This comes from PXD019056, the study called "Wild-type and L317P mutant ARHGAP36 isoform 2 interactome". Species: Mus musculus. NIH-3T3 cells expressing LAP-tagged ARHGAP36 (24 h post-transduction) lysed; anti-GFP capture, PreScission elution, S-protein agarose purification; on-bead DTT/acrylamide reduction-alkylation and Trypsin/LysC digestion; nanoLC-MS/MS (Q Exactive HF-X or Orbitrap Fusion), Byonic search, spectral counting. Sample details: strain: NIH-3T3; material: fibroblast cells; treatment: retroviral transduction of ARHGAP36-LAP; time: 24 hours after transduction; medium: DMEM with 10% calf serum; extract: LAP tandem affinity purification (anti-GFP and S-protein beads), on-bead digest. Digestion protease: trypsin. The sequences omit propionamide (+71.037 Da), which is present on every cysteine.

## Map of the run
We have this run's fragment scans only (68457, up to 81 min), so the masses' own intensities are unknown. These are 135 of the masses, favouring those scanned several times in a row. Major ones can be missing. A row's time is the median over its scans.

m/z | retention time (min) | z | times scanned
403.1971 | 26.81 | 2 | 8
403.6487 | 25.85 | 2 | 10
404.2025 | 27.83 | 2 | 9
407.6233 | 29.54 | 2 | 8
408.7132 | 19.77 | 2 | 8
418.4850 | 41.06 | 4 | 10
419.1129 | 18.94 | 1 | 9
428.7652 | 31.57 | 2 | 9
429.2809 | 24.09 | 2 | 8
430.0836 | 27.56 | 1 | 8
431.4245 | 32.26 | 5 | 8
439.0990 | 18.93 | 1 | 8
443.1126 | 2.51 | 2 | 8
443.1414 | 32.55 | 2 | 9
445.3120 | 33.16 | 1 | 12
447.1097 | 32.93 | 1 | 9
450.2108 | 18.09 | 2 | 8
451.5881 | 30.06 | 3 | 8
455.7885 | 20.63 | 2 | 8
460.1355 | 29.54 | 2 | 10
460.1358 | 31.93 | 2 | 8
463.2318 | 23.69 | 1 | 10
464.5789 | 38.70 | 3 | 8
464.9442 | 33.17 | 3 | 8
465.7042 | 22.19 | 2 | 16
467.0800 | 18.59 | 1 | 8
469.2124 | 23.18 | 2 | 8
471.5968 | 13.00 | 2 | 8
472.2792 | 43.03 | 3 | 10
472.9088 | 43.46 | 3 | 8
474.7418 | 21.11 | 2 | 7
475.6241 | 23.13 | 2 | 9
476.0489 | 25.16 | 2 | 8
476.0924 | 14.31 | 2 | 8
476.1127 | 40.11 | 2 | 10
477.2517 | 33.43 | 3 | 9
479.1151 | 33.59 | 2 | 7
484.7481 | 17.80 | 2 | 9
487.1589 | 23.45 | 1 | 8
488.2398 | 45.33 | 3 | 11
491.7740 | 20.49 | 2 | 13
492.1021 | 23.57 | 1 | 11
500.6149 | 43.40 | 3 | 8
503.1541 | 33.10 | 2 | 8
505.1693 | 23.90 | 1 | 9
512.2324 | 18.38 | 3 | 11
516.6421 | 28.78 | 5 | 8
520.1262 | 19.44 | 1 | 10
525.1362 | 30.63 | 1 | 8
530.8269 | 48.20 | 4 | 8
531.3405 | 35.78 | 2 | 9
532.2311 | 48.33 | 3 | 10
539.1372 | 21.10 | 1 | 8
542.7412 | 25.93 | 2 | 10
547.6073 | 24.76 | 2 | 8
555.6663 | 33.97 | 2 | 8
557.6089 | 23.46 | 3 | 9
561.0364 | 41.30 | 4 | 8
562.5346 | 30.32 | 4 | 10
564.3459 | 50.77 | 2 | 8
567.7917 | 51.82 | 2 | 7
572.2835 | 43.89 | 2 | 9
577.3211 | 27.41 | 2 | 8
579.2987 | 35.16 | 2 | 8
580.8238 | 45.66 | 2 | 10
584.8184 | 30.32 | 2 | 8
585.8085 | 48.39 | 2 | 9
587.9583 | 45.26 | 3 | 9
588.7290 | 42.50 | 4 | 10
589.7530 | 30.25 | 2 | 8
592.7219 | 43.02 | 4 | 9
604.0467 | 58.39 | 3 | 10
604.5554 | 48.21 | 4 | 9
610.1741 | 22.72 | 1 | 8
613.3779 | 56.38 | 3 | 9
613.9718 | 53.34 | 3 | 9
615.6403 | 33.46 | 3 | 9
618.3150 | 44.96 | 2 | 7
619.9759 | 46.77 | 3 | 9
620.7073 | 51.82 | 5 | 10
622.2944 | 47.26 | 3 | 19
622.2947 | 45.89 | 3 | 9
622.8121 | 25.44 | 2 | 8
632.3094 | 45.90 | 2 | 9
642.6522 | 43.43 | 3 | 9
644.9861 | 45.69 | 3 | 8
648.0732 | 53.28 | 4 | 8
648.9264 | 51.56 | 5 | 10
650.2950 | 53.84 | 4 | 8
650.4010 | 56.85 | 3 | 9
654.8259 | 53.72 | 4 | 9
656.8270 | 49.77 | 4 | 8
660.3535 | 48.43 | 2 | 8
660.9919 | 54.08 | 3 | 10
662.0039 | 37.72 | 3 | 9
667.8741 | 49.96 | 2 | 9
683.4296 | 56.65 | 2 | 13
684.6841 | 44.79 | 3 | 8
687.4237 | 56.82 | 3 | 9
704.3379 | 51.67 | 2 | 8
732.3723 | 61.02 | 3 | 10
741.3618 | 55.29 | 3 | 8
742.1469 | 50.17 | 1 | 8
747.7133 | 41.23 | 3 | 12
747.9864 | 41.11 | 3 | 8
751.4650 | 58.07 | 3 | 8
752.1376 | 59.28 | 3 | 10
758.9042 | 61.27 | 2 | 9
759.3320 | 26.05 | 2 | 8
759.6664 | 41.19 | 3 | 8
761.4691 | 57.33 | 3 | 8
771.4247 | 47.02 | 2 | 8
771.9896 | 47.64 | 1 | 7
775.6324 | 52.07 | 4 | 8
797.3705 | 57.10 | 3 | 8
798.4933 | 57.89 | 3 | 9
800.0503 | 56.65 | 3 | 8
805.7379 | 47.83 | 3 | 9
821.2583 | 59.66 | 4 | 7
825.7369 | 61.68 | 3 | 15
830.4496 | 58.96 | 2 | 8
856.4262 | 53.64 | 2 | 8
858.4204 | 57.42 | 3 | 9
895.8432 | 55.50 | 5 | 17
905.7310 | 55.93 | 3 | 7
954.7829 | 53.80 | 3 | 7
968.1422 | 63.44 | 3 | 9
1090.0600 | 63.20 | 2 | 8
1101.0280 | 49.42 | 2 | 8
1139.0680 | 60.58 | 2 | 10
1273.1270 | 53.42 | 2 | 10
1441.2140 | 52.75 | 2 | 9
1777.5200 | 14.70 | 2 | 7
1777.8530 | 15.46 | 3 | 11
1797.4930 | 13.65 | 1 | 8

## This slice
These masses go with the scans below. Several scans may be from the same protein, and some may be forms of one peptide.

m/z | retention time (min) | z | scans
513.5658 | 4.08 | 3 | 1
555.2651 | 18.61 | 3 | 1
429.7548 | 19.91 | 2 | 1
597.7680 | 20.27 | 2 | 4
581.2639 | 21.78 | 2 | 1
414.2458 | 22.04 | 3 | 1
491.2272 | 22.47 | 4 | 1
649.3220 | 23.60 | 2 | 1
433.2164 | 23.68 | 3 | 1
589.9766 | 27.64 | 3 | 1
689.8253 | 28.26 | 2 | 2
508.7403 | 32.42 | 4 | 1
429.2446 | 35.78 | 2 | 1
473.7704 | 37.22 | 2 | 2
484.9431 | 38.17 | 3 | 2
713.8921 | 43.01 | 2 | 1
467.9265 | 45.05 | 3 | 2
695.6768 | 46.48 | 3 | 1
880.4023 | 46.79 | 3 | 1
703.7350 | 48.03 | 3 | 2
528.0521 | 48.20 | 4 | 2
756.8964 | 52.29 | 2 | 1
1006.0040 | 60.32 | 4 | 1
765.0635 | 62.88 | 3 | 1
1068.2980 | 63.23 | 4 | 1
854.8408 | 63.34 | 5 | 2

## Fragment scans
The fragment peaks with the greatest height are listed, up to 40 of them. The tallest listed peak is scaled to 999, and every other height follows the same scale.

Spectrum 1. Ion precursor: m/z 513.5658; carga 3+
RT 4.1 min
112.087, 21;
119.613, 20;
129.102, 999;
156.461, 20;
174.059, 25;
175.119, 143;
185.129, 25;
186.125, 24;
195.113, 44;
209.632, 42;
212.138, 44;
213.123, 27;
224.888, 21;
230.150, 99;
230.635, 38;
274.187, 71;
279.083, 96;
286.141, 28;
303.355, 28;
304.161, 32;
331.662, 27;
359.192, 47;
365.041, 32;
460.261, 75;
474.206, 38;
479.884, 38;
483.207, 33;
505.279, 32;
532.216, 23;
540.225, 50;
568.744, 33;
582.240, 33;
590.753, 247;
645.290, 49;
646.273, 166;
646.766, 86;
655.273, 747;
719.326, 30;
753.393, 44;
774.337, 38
Best match: TKETNCESDRER
How sure: high, 99%
Source protein: E3 ubiquitin-protein ligase HUWE1 (Huwe1, Q7TMY8)
Assignments: 655.27 -> y10^2, 590.75 -> y9^2, 646.27 -> y10-H2O^2, 175.12 -> y1, 230.15 -> b2, 646.77 -> y10-NH3^2, 460.26 -> y3, 645.29 -> y5-NH3, 359.19 -> b3, 212.14 -> b2-H2O, 774.34 -> y6-NH3, 479.88 -> y11^3, 474.21 -> y7-H2O^2, 230.64 -> y3^2, 483.21 -> y7^2, 582.24 -> y9-NH3^2, 304.16 -> y2, 719.33 -> y11^2, 213.12 -> b2-NH3, 331.66 -> y5^2, 112.09 -> imm(R-NH3)

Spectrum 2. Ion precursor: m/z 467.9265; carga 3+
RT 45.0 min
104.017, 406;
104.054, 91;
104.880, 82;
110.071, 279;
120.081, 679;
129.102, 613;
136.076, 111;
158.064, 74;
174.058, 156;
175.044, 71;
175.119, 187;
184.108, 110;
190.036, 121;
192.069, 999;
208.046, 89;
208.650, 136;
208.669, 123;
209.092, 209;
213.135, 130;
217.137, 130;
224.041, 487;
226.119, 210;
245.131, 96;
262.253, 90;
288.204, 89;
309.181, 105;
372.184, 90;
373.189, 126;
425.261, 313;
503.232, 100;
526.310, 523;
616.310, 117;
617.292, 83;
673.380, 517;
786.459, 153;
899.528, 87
Best match: DKQMLLFTHIR
How sure: high, 98%
Source protein: E3 ubiquitin-protein ligase HUWE1 (Huwe1, Q7TMY8)
Assignments: 120.08 -> imm(F), 526.31 -> y4, 673.38 -> y5, 425.26 -> y3, 110.07 -> imm(H), 226.12 -> b2-H2O, 175.12 -> y1, 786.46 -> y6, 213.14 -> y3^2, 217.14 -> int. ML-CO, 373.19 -> int. QML, 616.31 -> b5, 503.23 -> b4, 245.13 -> int. ML, 104.05 -> imm(M), 372.18 -> b3, 288.20 -> y2

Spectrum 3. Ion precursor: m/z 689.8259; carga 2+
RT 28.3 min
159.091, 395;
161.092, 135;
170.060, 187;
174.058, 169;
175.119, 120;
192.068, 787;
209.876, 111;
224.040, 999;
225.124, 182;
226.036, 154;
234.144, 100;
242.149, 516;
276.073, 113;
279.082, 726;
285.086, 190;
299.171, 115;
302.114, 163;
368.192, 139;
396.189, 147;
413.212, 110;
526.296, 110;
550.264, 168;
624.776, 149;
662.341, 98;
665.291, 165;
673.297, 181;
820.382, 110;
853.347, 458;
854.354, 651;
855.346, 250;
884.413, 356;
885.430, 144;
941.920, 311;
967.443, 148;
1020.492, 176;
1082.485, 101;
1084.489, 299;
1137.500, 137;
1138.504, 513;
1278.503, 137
Best match: LQGNIGMDACASK
How sure: high, 99%
Source protein: AHNAK nucleoprotein (Ahnak, E9Q616)
Assignments: 242.15 -> b2, 853.35 -> y8, 225.12 -> b2-NH3, 550.26 -> y5, 665.29 -> y6, 624.78 -> y12-NH3^2, 396.19 -> b4-NH3, 1137.50 -> y11, 299.17 -> b3, 413.21 -> b4, 526.30 -> b5, 234.14 -> y2

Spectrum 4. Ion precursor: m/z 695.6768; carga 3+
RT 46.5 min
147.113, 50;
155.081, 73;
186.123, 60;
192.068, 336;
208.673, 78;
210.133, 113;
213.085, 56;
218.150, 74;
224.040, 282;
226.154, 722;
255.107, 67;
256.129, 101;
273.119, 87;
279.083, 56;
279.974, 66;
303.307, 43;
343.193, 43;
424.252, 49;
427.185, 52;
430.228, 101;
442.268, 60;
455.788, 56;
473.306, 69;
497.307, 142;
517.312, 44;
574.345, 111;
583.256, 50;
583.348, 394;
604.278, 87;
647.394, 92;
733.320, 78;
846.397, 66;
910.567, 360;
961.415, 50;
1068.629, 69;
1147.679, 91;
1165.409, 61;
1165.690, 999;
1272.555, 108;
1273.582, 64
Best match: GTNVDVKVPDVDLECPDAK
How sure: fairly high, 90%
Source protein: AHNAK nucleoprotein (Ahnak, E9Q616)
Assignments: 1272.56 -> y11, 430.23 -> y4, 273.12 -> b3, 604.28 -> y5, 733.32 -> y6, 218.15 -> y2, 255.11 -> b3-H2O, 846.40 -> y7, 961.42 -> y8, 147.11 -> y1

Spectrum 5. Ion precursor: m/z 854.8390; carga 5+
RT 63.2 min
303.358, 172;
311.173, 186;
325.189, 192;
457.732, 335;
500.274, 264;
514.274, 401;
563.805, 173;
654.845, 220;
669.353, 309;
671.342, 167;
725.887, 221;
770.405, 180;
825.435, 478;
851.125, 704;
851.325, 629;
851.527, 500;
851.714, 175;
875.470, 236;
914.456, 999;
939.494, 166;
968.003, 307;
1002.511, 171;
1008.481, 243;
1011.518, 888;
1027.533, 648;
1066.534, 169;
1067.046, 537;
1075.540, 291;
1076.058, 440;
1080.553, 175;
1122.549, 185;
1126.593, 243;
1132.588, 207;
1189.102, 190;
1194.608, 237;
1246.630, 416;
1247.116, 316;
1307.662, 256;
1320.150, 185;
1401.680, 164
Best match: TGVVKEGDQIVGATIYFDNLQSGEVTQLLNTMGHHTVGLK
How sure: fairly high, 90%
Source protein: AHNAK nucleoprotein (Ahnak, E9Q616)
Assignments: 914.46 -> b9, 1011.52 -> y19^2, 1027.53 -> b10, 1067.05 -> y20-NH3^2, 825.44 -> y15^2, 1246.63 -> y23^2, 514.27 -> b10^2, 457.73 -> b9^2, 669.35 -> b14-H2O^2, 968.00 -> y18^2, 1075.54 -> y20^2, 1307.66 -> y12, 1126.59 -> b11, 1194.61 -> y11, 725.89 -> b15-H2O^2, 1189.10 -> y22^2, 1320.15 -> y24^2, 1080.55 -> y10, 563.81 -> b11^2, 1002.51 -> y19-H2O^2, 1066.53 -> y20-H2O^2, 939.49 -> y17^2, 1401.68 -> y25^2

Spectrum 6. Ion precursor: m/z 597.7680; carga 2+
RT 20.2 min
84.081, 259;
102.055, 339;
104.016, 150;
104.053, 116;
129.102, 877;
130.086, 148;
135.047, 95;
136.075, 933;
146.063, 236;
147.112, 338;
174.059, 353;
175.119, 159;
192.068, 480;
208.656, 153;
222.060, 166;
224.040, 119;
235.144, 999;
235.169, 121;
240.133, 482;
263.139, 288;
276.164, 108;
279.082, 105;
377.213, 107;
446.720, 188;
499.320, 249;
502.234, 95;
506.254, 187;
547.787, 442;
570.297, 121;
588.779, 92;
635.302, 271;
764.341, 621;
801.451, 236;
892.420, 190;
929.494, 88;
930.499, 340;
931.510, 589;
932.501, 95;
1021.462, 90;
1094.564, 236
Best match: [+42.0106]-MEKEEETTR
How sure: high, 99%
Source protein: AHNAK nucleoprotein (Ahnak, E9Q616)
Assignments: 764.34 -> y6, 174.06 -> b1, 102.06 -> imm(E), 635.30 -> y5, 84.08 -> imm(K-NH3), 146.06 -> a1, 892.42 -> y7, 446.72 -> y7^2, 506.25 -> y4, 175.12 -> y1, 104.05 -> imm(M), 276.16 -> y2, 377.21 -> y3, 502.23 -> y8-H2O^2, 1021.46 -> y8

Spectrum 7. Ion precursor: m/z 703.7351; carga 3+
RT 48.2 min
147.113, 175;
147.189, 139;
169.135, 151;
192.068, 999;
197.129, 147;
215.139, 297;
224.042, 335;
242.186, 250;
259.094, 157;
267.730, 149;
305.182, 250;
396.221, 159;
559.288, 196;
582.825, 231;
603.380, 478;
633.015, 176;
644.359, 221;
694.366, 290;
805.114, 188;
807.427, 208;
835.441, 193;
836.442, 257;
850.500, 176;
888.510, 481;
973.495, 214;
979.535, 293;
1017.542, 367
Best match: LKGPQITGPSLEGDLGLKGTK
How sure: fairly high, 90%
Source protein: AHNAK nucleoprotein (Ahnak, E9Q616)
Assignments: 888.51 -> y9, 603.38 -> y6, 1017.54 -> y10, 242.19 -> b2, 305.18 -> y3, 147.11 -> y1, 396.22 -> int. GPQI

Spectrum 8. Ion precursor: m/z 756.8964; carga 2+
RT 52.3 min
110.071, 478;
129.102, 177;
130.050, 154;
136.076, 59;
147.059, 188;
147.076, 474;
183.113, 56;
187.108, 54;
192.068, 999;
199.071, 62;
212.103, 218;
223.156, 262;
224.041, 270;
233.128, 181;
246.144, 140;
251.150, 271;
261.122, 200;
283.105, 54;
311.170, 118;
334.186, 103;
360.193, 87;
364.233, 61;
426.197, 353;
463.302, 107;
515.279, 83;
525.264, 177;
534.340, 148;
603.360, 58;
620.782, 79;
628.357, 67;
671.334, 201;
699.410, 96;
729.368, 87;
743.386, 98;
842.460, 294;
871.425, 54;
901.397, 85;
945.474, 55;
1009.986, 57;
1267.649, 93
Best match: SAKLDIDVPNVDVQ
How sure: fairly high, 90%
Source protein: AHNAK nucleoprotein (Ahnak, E9Q616)
Assignments: 147.08 -> y1, 426.20 -> int. DVPN, 842.46 -> b8, 671.33 -> y6, 525.26 -> int. PNVDV, 130.05 -> y1-NH3, 246.14 -> y2, 311.17 -> int. VPN, 743.39 -> b7, 1267.65 -> b12, 515.28 -> b5

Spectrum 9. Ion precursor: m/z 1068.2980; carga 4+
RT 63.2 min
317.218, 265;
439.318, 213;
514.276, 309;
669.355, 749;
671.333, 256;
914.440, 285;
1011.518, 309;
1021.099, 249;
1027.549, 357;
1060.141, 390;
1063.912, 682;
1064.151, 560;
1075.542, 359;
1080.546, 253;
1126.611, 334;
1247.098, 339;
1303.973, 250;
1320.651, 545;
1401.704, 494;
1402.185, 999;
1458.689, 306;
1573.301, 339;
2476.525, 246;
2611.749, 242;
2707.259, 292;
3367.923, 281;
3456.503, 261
Same neutral mass as scan 5, in a different charge state and at about the same time. The peaks in common include that scan's b9, b10, b10^2, b11, y10, y19^2, y20^2 and y25^2.
Best match: TGVVKEGDQIVGATIYFDNLQSGEVTQLLNTMGHHTVGLK
How sure: low, 60%
Runners-up: something else (low, 40%)
Source protein: AHNAK nucleoprotein (Ahnak, E9Q616), if the peptide is right
Assignments: 669.36 -> b14-H2O^2, 1401.70 -> y25^2, 1075.54 -> y20^2, 1027.55 -> b10, 1126.61 -> b11, 514.28 -> b10^2, 1011.52 -> y19^2, 914.44 -> b9, 317.22 -> y3, 1080.55 -> y10

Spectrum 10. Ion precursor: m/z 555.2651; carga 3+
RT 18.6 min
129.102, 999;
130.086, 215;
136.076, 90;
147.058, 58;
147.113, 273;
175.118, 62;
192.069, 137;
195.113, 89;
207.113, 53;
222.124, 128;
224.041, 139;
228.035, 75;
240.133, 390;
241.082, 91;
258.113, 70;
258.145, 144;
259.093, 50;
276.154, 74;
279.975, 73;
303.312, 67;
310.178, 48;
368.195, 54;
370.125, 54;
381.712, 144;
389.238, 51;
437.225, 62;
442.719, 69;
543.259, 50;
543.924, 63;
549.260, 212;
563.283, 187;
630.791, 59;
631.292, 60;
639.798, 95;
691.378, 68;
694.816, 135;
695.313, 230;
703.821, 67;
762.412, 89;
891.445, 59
Best match: EKQEEEEAKCLEK
How sure: high, 99%
Source protein: E3 ubiquitin-protein ligase HUWE1 (Huwe1, Q7TMY8)
Assignments: 129.10 -> y1-H2O, 240.13 -> b2-H2O, 147.11 -> y1, 695.31 -> y11-NH3^2, 130.09 -> y1-NH3, 549.26 -> precursor-H2O^3, 563.28 -> y4, 258.15 -> b2, 381.71 -> y6^2, 694.82 -> b11^2, 639.80 -> y10^2, 241.08 -> int. EE-H2O, 762.41 -> y6, 276.15 -> y2, 691.38 -> y5, 703.82 -> y11^2, 437.23 -> y7-H2O^2, 631.29 -> y10-NH3^2, 630.79 -> y10-H2O^2, 891.45 -> y7, 368.20 -> b3-H2O, 389.24 -> y3, 259.09 -> int. EE

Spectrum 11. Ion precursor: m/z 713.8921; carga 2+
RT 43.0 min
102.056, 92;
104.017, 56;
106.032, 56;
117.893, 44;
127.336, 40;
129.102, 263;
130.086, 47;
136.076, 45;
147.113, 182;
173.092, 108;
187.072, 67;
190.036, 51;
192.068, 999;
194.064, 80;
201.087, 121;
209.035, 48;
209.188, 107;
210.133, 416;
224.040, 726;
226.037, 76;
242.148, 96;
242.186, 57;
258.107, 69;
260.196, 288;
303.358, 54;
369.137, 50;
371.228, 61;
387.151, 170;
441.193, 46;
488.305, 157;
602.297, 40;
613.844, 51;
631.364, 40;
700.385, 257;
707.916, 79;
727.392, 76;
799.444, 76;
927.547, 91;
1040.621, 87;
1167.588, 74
Best match: AEGEIKVPDVELK
How sure: high, 99%
Source protein: AHNAK nucleoprotein (Ahnak, E9Q616)
Assignments: 260.20 -> y2, 129.10 -> y1-H2O, 700.39 -> y6, 147.11 -> y1, 387.15 -> b4, 488.31 -> y4, 201.09 -> b2, 173.09 -> a2, 102.06 -> imm(E), 927.55 -> y8, 1040.62 -> y9, 727.39 -> b7, 799.44 -> y7, 1167.59 -> b11, 258.11 -> b3, 371.23 -> y3-H2O, 242.19 -> y2-H2O, 613.84 -> y11^2, 369.14 -> b4-H2O, 130.09 -> y1-NH3, 441.19 -> int. PDVE

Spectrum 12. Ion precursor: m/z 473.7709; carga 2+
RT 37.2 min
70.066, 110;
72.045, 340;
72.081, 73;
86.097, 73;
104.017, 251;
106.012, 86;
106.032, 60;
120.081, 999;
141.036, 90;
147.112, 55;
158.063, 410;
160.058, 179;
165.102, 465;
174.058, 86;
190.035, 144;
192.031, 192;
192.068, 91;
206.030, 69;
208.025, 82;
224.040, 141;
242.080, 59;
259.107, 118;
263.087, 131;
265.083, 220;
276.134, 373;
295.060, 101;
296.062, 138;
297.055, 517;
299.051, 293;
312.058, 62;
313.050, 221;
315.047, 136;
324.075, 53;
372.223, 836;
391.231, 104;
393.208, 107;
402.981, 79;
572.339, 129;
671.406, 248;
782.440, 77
Best match: FQVTVPGAK
How sure: high, 99%
Source protein: AHNAK nucleoprotein (Ahnak, E9Q616)
Assignments: 120.08 -> imm(F), 372.22 -> y4, 276.13 -> b2, 671.41 -> y7, 572.34 -> y6, 259.11 -> b2-NH3, 70.07 -> imm(P), 391.23 -> y8-H2O^2, 782.44 -> y8-NH3, 72.08 -> imm(V), 147.11 -> y1

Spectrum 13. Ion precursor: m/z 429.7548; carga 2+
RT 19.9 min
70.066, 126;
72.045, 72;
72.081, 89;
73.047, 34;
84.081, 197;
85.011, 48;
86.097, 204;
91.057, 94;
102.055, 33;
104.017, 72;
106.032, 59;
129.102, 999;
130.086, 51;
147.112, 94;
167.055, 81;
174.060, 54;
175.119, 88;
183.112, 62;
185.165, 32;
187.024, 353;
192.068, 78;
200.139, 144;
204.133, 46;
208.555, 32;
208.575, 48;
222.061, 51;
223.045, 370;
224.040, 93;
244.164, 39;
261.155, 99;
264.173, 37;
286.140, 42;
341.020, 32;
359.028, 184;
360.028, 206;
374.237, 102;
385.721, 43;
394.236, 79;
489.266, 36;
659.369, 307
Best match: AKGLDLGGK
How sure: high, 99%
Source protein: AHNAK nucleoprotein (Ahnak, E9Q616)
Assignments: 129.10 -> y1-H2O, 659.37 -> y7, 86.10 -> imm(L/I), 84.08 -> imm(K-NH3), 200.14 -> b2, 374.24 -> y4, 261.16 -> y3, 147.11 -> y1, 394.24 -> y8^2, 183.11 -> b2-NH3, 130.09 -> y1-NH3, 204.13 -> y2, 385.72 -> y8-NH3^2, 286.14 -> int. GLD, 489.27 -> y5

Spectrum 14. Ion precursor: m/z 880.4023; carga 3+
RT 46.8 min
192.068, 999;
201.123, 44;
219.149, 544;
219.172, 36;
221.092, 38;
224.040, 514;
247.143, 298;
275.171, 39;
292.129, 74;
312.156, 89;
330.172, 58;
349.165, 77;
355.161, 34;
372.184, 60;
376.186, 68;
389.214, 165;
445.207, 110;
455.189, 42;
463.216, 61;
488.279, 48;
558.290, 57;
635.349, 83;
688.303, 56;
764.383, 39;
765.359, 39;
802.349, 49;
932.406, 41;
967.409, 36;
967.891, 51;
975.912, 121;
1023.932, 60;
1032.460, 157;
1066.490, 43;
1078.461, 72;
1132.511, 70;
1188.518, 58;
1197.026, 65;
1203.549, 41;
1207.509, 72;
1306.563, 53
Best match: FVESILSNNTTDDHCQEFVNQK
How sure: high, 99%
Source protein: E3 ubiquitin-protein ligase HUWE1 (Huwe1, Q7TMY8)
Assignments: 219.15 -> a2, 247.14 -> b2, 389.21 -> y3, 1032.46 -> y17^2, 975.91 -> y16^2, 445.21 -> b4-H2O, 635.35 -> y5, 1132.51 -> y19^2, 376.19 -> b3, 1197.03 -> y20^2, 463.22 -> b4, 1023.93 -> y17-NH3^2, 372.18 -> y3-NH3, 1188.52 -> y20-NH3^2, 558.29 -> b5-H2O, 488.28 -> y4, 201.12 -> int. SI, 1066.49 -> y8, 932.41 -> y15^2, 1203.55 -> y9, 275.17 -> y2, 764.38 -> y6, 967.41 -> y16-NH3^2

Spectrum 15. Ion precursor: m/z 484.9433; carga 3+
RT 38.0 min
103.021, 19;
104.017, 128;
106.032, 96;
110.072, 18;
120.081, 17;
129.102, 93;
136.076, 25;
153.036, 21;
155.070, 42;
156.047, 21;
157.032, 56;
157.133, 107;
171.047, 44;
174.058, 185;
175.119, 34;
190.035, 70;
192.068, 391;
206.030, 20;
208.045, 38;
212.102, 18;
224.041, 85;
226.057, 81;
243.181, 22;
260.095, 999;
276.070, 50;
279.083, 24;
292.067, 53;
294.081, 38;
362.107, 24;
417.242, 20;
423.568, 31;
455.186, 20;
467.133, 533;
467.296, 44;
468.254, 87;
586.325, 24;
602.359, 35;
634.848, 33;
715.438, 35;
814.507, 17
Best match: AIPNN[+0.9840]QVLGKIER
How sure: low, 40%
Runners-up: AIPN[+0.9840]NQVLGKIER (very low, 30%); AIPNNQ[+0.9840]VLGKIER (very low, 20%); something else (very low, 10%)
Source protein: Endothelial differentiation-related factor 1 (Edf1, Q9JMG1)
Assignments for the first candidate: 157.13 -> a2, 715.44 -> y6, 602.36 -> y5, 175.12 -> y1, 634.85 -> y11^2, 423.57 -> y11^3, 586.33 -> y10^2, 417.24 -> y3, 814.51 -> y7

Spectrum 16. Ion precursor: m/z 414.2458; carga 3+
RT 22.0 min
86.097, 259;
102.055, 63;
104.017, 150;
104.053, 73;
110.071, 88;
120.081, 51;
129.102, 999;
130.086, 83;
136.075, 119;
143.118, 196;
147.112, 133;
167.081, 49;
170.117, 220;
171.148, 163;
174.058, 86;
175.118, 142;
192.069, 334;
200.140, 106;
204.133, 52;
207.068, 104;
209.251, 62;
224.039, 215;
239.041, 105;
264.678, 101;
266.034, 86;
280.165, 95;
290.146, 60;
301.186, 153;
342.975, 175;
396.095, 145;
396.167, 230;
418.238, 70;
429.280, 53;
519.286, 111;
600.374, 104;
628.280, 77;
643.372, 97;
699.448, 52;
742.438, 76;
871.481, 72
Best match: AKGLEVDVKGPK
How sure: high, 99%
Source protein: AHNAK nucleoprotein (Ahnak, E9Q616)
Assignments: 129.10 -> y1-H2O, 86.10 -> imm(L/I), 301.19 -> y3, 147.11 -> y1, 200.14 -> b2, 264.68 -> y5^2, 643.37 -> y6, 130.09 -> y1-NH3, 742.44 -> y7, 871.48 -> y8, 102.06 -> imm(E), 429.28 -> y4, 120.08 -> b3-H2O^2

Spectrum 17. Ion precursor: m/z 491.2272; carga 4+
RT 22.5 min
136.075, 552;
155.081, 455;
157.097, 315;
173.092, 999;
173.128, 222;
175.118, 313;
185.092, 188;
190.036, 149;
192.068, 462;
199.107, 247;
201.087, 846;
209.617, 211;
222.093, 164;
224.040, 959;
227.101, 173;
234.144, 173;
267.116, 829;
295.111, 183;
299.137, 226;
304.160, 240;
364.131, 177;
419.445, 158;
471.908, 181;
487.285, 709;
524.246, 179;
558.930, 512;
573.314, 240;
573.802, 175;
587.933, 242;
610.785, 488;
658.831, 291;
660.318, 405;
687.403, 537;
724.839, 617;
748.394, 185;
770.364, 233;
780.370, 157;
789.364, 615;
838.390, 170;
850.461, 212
Best match: AESPEEVACRKEEEER
How sure: high, 99%
Source protein: E3 ubiquitin-protein ligase HUWE1 (Huwe1, Q7TMY8)
Assignments: 173.09 -> a2, 201.09 -> b2, 724.84 -> y11^2, 789.36 -> y12^2, 558.93 -> y13^3, 610.79 -> y9^2, 660.32 -> y10^2, 175.12 -> y1, 587.93 -> y14^3, 304.16 -> y2, 419.45 -> y13^4

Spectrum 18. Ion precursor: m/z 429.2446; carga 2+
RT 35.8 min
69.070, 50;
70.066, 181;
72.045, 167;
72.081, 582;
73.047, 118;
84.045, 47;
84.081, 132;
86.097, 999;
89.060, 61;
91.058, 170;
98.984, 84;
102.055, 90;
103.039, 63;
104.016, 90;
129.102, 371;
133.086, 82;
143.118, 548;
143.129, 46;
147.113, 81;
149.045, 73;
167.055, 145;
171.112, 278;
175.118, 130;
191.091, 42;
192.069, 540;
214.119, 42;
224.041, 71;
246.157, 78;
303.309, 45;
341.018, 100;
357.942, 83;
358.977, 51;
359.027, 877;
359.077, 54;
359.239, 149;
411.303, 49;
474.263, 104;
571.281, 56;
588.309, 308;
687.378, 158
Best match: GLVNDLAR
How sure: high, 99%
Source protein: E3 ubiquitin-protein ligase HUWE1 (Huwe1, Q7TMY8)
Assignments: 86.10 -> imm(L/I), 72.08 -> imm(V), 143.12 -> a2, 588.31 -> y5, 171.11 -> b2, 687.38 -> y6, 359.24 -> y3, 175.12 -> y1, 474.26 -> y4, 246.16 -> y2, 571.28 -> y5-NH3, 214.12 -> int. VN

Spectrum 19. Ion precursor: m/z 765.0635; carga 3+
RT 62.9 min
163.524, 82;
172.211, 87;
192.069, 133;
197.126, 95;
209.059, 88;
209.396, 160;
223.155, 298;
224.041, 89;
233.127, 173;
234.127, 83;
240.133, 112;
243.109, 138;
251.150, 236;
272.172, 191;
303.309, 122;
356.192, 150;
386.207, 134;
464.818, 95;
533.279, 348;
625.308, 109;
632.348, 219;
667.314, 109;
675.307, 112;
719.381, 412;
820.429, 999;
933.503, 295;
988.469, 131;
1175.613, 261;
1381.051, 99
Best match: QKEVQMNFLNQLTSVFNPR
How sure: fairly high, 90%
Source protein: E3 ubiquitin-protein ligase UBR4 (Ubr4, A2AN08)
Assignments: 820.43 -> y7, 719.38 -> y6, 533.28 -> y4, 933.50 -> y8, 1175.61 -> y10, 632.35 -> y5, 272.17 -> y2, 356.19 -> int. LNQ, 243.11 -> int. NQ, 386.21 -> b3, 988.47 -> b8-NH3, 240.13 -> b2-NH3

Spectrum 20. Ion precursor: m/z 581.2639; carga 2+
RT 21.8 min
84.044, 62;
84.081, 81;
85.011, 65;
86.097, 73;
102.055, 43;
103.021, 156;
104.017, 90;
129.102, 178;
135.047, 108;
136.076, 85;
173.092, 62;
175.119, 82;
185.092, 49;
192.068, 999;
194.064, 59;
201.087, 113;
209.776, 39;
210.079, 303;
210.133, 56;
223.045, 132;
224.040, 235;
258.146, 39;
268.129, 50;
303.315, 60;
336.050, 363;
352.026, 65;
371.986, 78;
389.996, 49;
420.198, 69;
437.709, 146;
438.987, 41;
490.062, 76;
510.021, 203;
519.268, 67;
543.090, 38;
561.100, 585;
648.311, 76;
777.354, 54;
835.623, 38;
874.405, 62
Best match: AESPEEVACR
How sure: fairly high, 90%
Source protein: E3 ubiquitin-protein ligase HUWE1 (Huwe1, Q7TMY8)
Assignments: 437.71 -> y7^2, 201.09 -> b2, 175.12 -> y1, 648.31 -> y5, 420.20 -> y3, 519.27 -> y4, 173.09 -> a2, 874.41 -> y7, 84.04 -> imm(E-H2O), 777.35 -> y6, 102.06 -> imm(E)

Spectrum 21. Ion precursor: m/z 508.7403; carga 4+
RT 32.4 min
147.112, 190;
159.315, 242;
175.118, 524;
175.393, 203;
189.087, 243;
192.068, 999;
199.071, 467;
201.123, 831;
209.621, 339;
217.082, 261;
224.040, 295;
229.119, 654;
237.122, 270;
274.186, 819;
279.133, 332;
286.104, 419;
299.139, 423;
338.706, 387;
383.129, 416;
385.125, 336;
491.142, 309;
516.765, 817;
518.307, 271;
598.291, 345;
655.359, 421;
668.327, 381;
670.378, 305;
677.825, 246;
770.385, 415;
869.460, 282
Best match: VESSEFGTYYVDHTNKR
How sure: high, 99%
Source protein: Protein salvador homolog 1 (Sav1, Q8VEB2)
Assignments: 201.12 -> a2, 516.77 -> y8^2, 229.12 -> b2, 175.12 -> y1, 655.36 -> y5, 770.39 -> y6, 668.33 -> y11-H2O^2, 598.29 -> y9^2, 869.46 -> y7, 518.31 -> y4

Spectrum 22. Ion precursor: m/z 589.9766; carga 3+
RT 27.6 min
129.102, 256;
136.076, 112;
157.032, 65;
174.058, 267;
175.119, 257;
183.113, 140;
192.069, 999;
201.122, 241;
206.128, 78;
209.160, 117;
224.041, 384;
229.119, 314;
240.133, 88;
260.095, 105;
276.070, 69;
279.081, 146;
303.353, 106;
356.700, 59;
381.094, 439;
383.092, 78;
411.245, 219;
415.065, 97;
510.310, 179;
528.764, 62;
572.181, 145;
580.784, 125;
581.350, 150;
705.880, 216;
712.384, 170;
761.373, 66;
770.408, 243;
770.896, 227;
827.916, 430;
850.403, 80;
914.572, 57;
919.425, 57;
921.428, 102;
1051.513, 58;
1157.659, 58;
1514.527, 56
Best match: LDEGLRKEDMAVHVR
How sure: high, 99%
Source protein: E3 ubiquitin-protein ligase HUWE1 (Huwe1, Q7TMY8)
Assignments: 827.92 -> y14^2, 229.12 -> b2, 175.12 -> y1, 770.41 -> y13^2, 201.12 -> a2, 411.25 -> y3, 705.88 -> y12^2, 510.31 -> y4, 712.38 -> y6, 581.35 -> y5, 206.13 -> y3^2, 528.76 -> b9^2, 356.70 -> y6^2

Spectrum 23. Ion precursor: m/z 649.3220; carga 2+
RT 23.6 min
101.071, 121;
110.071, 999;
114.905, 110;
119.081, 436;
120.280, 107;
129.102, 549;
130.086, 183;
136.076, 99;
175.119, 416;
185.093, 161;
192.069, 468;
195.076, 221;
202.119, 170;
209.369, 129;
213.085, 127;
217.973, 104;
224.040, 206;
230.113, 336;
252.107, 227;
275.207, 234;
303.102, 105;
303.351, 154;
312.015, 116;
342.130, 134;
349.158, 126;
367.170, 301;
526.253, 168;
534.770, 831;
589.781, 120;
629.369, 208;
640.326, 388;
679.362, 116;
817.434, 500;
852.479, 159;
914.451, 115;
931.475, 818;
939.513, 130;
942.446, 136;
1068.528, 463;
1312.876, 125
Best match: TQHNGMNNIIR
How sure: high, 99%
Source protein: E3 ubiquitin-protein ligase HUWE1 (Huwe1, Q7TMY8)
Assignments: 110.07 -> imm(H), 534.77 -> y9^2, 931.48 -> y8, 817.43 -> y7, 1068.53 -> y9, 175.12 -> y1, 640.33 -> precursor-H2O^2, 230.11 -> b2, 367.17 -> b3, 252.11 -> int. HN, 629.37 -> y5, 202.12 -> a2, 526.25 -> y9-NH3^2, 213.09 -> b2-NH3, 349.16 -> b3-H2O, 101.07 -> imm(Q), 914.45 -> y8-NH3

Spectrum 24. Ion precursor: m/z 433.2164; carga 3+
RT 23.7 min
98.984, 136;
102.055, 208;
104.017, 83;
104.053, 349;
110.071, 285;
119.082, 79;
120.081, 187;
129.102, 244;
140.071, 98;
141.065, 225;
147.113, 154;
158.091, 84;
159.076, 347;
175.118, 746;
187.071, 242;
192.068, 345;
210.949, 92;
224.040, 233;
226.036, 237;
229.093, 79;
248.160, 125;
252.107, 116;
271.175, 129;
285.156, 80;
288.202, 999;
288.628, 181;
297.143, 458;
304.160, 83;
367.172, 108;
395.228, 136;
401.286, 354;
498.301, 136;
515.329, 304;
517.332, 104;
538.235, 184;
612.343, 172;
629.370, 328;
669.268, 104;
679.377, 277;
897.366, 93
The same neutral mass as scan 23, at another charge and at about the same time. Shared peaks include scan 23's b3, y1 and y5.
Best match: TQHNGMNNIIR
How sure: high, 99%
Source protein: E3 ubiquitin-protein ligase HUWE1 (Huwe1, Q7TMY8)
Assignments: 288.20 -> y2, 175.12 -> y1, 401.29 -> y3, 104.05 -> imm(M), 629.37 -> y5, 515.33 -> y4, 110.07 -> imm(H), 538.24 -> b5, 612.34 -> y5-NH3, 498.30 -> y4-NH3, 271.18 -> y2-NH3, 252.11 -> int. HN, 367.17 -> b3, 897.37 -> b8, 158.09 -> y1-NH3, 229.09 -> int. NN

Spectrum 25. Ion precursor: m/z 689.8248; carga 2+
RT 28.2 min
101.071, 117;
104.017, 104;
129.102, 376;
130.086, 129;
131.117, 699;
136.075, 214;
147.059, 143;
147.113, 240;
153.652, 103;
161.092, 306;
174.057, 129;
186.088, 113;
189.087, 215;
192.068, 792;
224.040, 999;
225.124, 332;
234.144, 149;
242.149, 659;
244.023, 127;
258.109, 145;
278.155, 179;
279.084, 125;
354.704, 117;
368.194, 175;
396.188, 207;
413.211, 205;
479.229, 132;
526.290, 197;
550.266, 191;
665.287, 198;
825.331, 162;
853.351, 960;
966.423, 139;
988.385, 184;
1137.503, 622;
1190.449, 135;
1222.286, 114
The same precursor as scan 3 and at about the same time. Shared peaks include scan 3's b2, b4, b5, y2, y5, y6, y8 and y11.
Best match: LQGNIGMDACASK
How sure: high, 99%
Source protein: AHNAK nucleoprotein (Ahnak, E9Q616)
Assignments: 853.35 -> y8, 242.15 -> b2, 1137.50 -> y11, 129.10 -> y1-H2O, 225.12 -> b2-NH3, 147.11 -> y1, 396.19 -> b4-NH3, 413.21 -> b4, 665.29 -> y6, 526.29 -> b5, 550.27 -> y5, 234.14 -> y2, 966.42 -> y9, 479.23 -> y4, 130.09 -> y1-NH3, 101.07 -> imm(Q), 186.09 -> int. QG

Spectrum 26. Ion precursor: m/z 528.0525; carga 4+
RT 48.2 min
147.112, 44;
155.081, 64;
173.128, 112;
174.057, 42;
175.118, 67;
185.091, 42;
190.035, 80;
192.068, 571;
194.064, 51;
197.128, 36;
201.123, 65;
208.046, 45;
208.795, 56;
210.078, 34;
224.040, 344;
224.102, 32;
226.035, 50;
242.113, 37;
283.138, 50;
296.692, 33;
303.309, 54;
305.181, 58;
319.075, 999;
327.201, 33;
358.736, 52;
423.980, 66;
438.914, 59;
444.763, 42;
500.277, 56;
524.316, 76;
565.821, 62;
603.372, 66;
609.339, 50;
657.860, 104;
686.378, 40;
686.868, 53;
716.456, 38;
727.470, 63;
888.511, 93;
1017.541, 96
Same neutral mass as scan 7, at another charge and at about the same time. Shared peaks include scan 7's y1, y3, y6, y9 and y10.
Best match: LKGPQITGPSLEGDLGLKGTK
How sure: high, 99%
Source protein: AHNAK nucleoprotein (Ahnak, E9Q616)
Assignments: 657.86 -> y13^2, 1017.54 -> y10, 888.51 -> y9, 524.32 -> b5, 603.37 -> y6, 565.82 -> y11^2, 438.91 -> y13^3, 305.18 -> y3, 500.28 -> y10-H2O^2, 358.74 -> y7^2, 283.14 -> int. GPQ, 609.34 -> y12^2, 147.11 -> y1, 444.76 -> y9^2, 686.38 -> y14^2, 716.46 -> y7, 242.11 -> int. GPS, 224.10 -> int. GPS-H2O

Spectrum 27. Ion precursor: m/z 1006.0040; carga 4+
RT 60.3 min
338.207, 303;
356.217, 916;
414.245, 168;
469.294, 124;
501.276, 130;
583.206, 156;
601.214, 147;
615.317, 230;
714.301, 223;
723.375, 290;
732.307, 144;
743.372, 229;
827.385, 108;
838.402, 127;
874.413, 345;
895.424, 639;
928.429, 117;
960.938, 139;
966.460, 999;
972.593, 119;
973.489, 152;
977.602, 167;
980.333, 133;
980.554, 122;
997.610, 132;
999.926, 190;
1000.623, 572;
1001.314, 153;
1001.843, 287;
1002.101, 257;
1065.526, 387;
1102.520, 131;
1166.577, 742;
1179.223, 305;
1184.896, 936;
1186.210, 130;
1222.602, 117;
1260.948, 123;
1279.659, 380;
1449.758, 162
Best match: ELLLPNWQGSGSHGLTIAQRDDGVFVQEVMQNSPAAR
How sure: fairly high, 90%
Source protein: AHNAK nucleoprotein (Ahnak, E9Q616)
Assignments: 1184.90 -> y33^3, 356.22 -> b3, 1065.53 -> y19-NH3^2, 874.41 -> y8, 338.21 -> b3-H2O, 615.32 -> y6, 743.37 -> y7, 414.25 -> y4, 973.49 -> y9, 1102.52 -> y10, 501.28 -> y5, 469.29 -> b4, 1222.60 -> y34^3

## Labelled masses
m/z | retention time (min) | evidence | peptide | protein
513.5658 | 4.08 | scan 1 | TKETNCESDRER | Huwe1
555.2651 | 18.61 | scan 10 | EKQEEEEAKCLEK | Huwe1
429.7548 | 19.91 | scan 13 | AKGLDLGGK | Ahnak
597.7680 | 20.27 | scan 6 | [+42.0106]-MEKEEETTR | Ahnak
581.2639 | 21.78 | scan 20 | AESPEEVACR | Huwe1
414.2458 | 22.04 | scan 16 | AKGLEVDVKGPK | Ahnak
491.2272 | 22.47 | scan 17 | AESPEEVACRKEEEER | Huwe1
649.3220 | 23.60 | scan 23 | TQHNGMNNIIR | Huwe1
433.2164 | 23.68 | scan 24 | TQHNGMNNIIR | Huwe1
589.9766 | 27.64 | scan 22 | LDEGLRKEDMAVHVR | Huwe1
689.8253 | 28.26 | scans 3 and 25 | LQGNIGMDACASK | Ahnak
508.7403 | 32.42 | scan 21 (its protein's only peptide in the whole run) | VESSEFGTYYVDHTNKR | Sav1 (rests on one peptide)
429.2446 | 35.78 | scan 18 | GLVNDLAR | Huwe1
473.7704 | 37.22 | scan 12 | FQVTVPGAK | Ahnak
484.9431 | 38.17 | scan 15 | AIPNN[+0.9840]QVLGKIER (site uncertain) | Edf1
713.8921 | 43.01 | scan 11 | AEGEIKVPDVELK | Ahnak
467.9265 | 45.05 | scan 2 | DKQMLLFTHIR | Huwe1
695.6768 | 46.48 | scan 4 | GTNVDVKVPDVDLECPDAK | Ahnak
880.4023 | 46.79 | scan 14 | FVESILSNNTTDDHCQEFVNQK | Huwe1
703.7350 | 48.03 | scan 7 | LKGPQITGPSLEGDLGLKGTK | Ahnak
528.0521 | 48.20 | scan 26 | LKGPQITGPSLEGDLGLKGTK | Ahnak
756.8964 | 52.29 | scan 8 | SAKLDIDVPNVDVQ | Ahnak
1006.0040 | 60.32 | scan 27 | ELLLPNWQGSGSHGLTIAQRDDGVFVQEVMQNSPAAR | Ahnak
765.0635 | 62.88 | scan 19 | QKEVQMNFLNQLTSVFNPR | Ubr4
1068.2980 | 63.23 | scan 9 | TGVVKEGDQIVGATIYFDNLQSGEVTQLLNTMGHHTVGLK (uncertain) | Ahnak, if the peptide is right
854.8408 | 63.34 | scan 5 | TGVVKEGDQIVGATIYFDNLQSGEVTQLLNTMGHHTVGLK | Ahnak

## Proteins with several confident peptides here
- Scans 1, 2, 10, 14, 17, 18, 20, 22, 23 and 24: 9 peptides of E3 ubiquitin-protein ligase HUWE1 (Huwe1, Q7TMY8). These scans cover residues 252-262, 776-797, 1393-1408, 1412-1424, 2204-2214, 2220-2227, 3356-3367 and 4011-4025 of its 4377 residues.
- Scans 3, 4, 5, 6, 7, 8, 11, 12, 13, 16, 25, 26 and 27: 11 peptides of AHNAK nucleoprotein (Ahnak, E9Q616). These scans cover residues 1-86, 246-254, 264-272, 376-409, 604-615, 842-868 and 1931-1949 of its 5656 residues. Scan 9 may belong here too.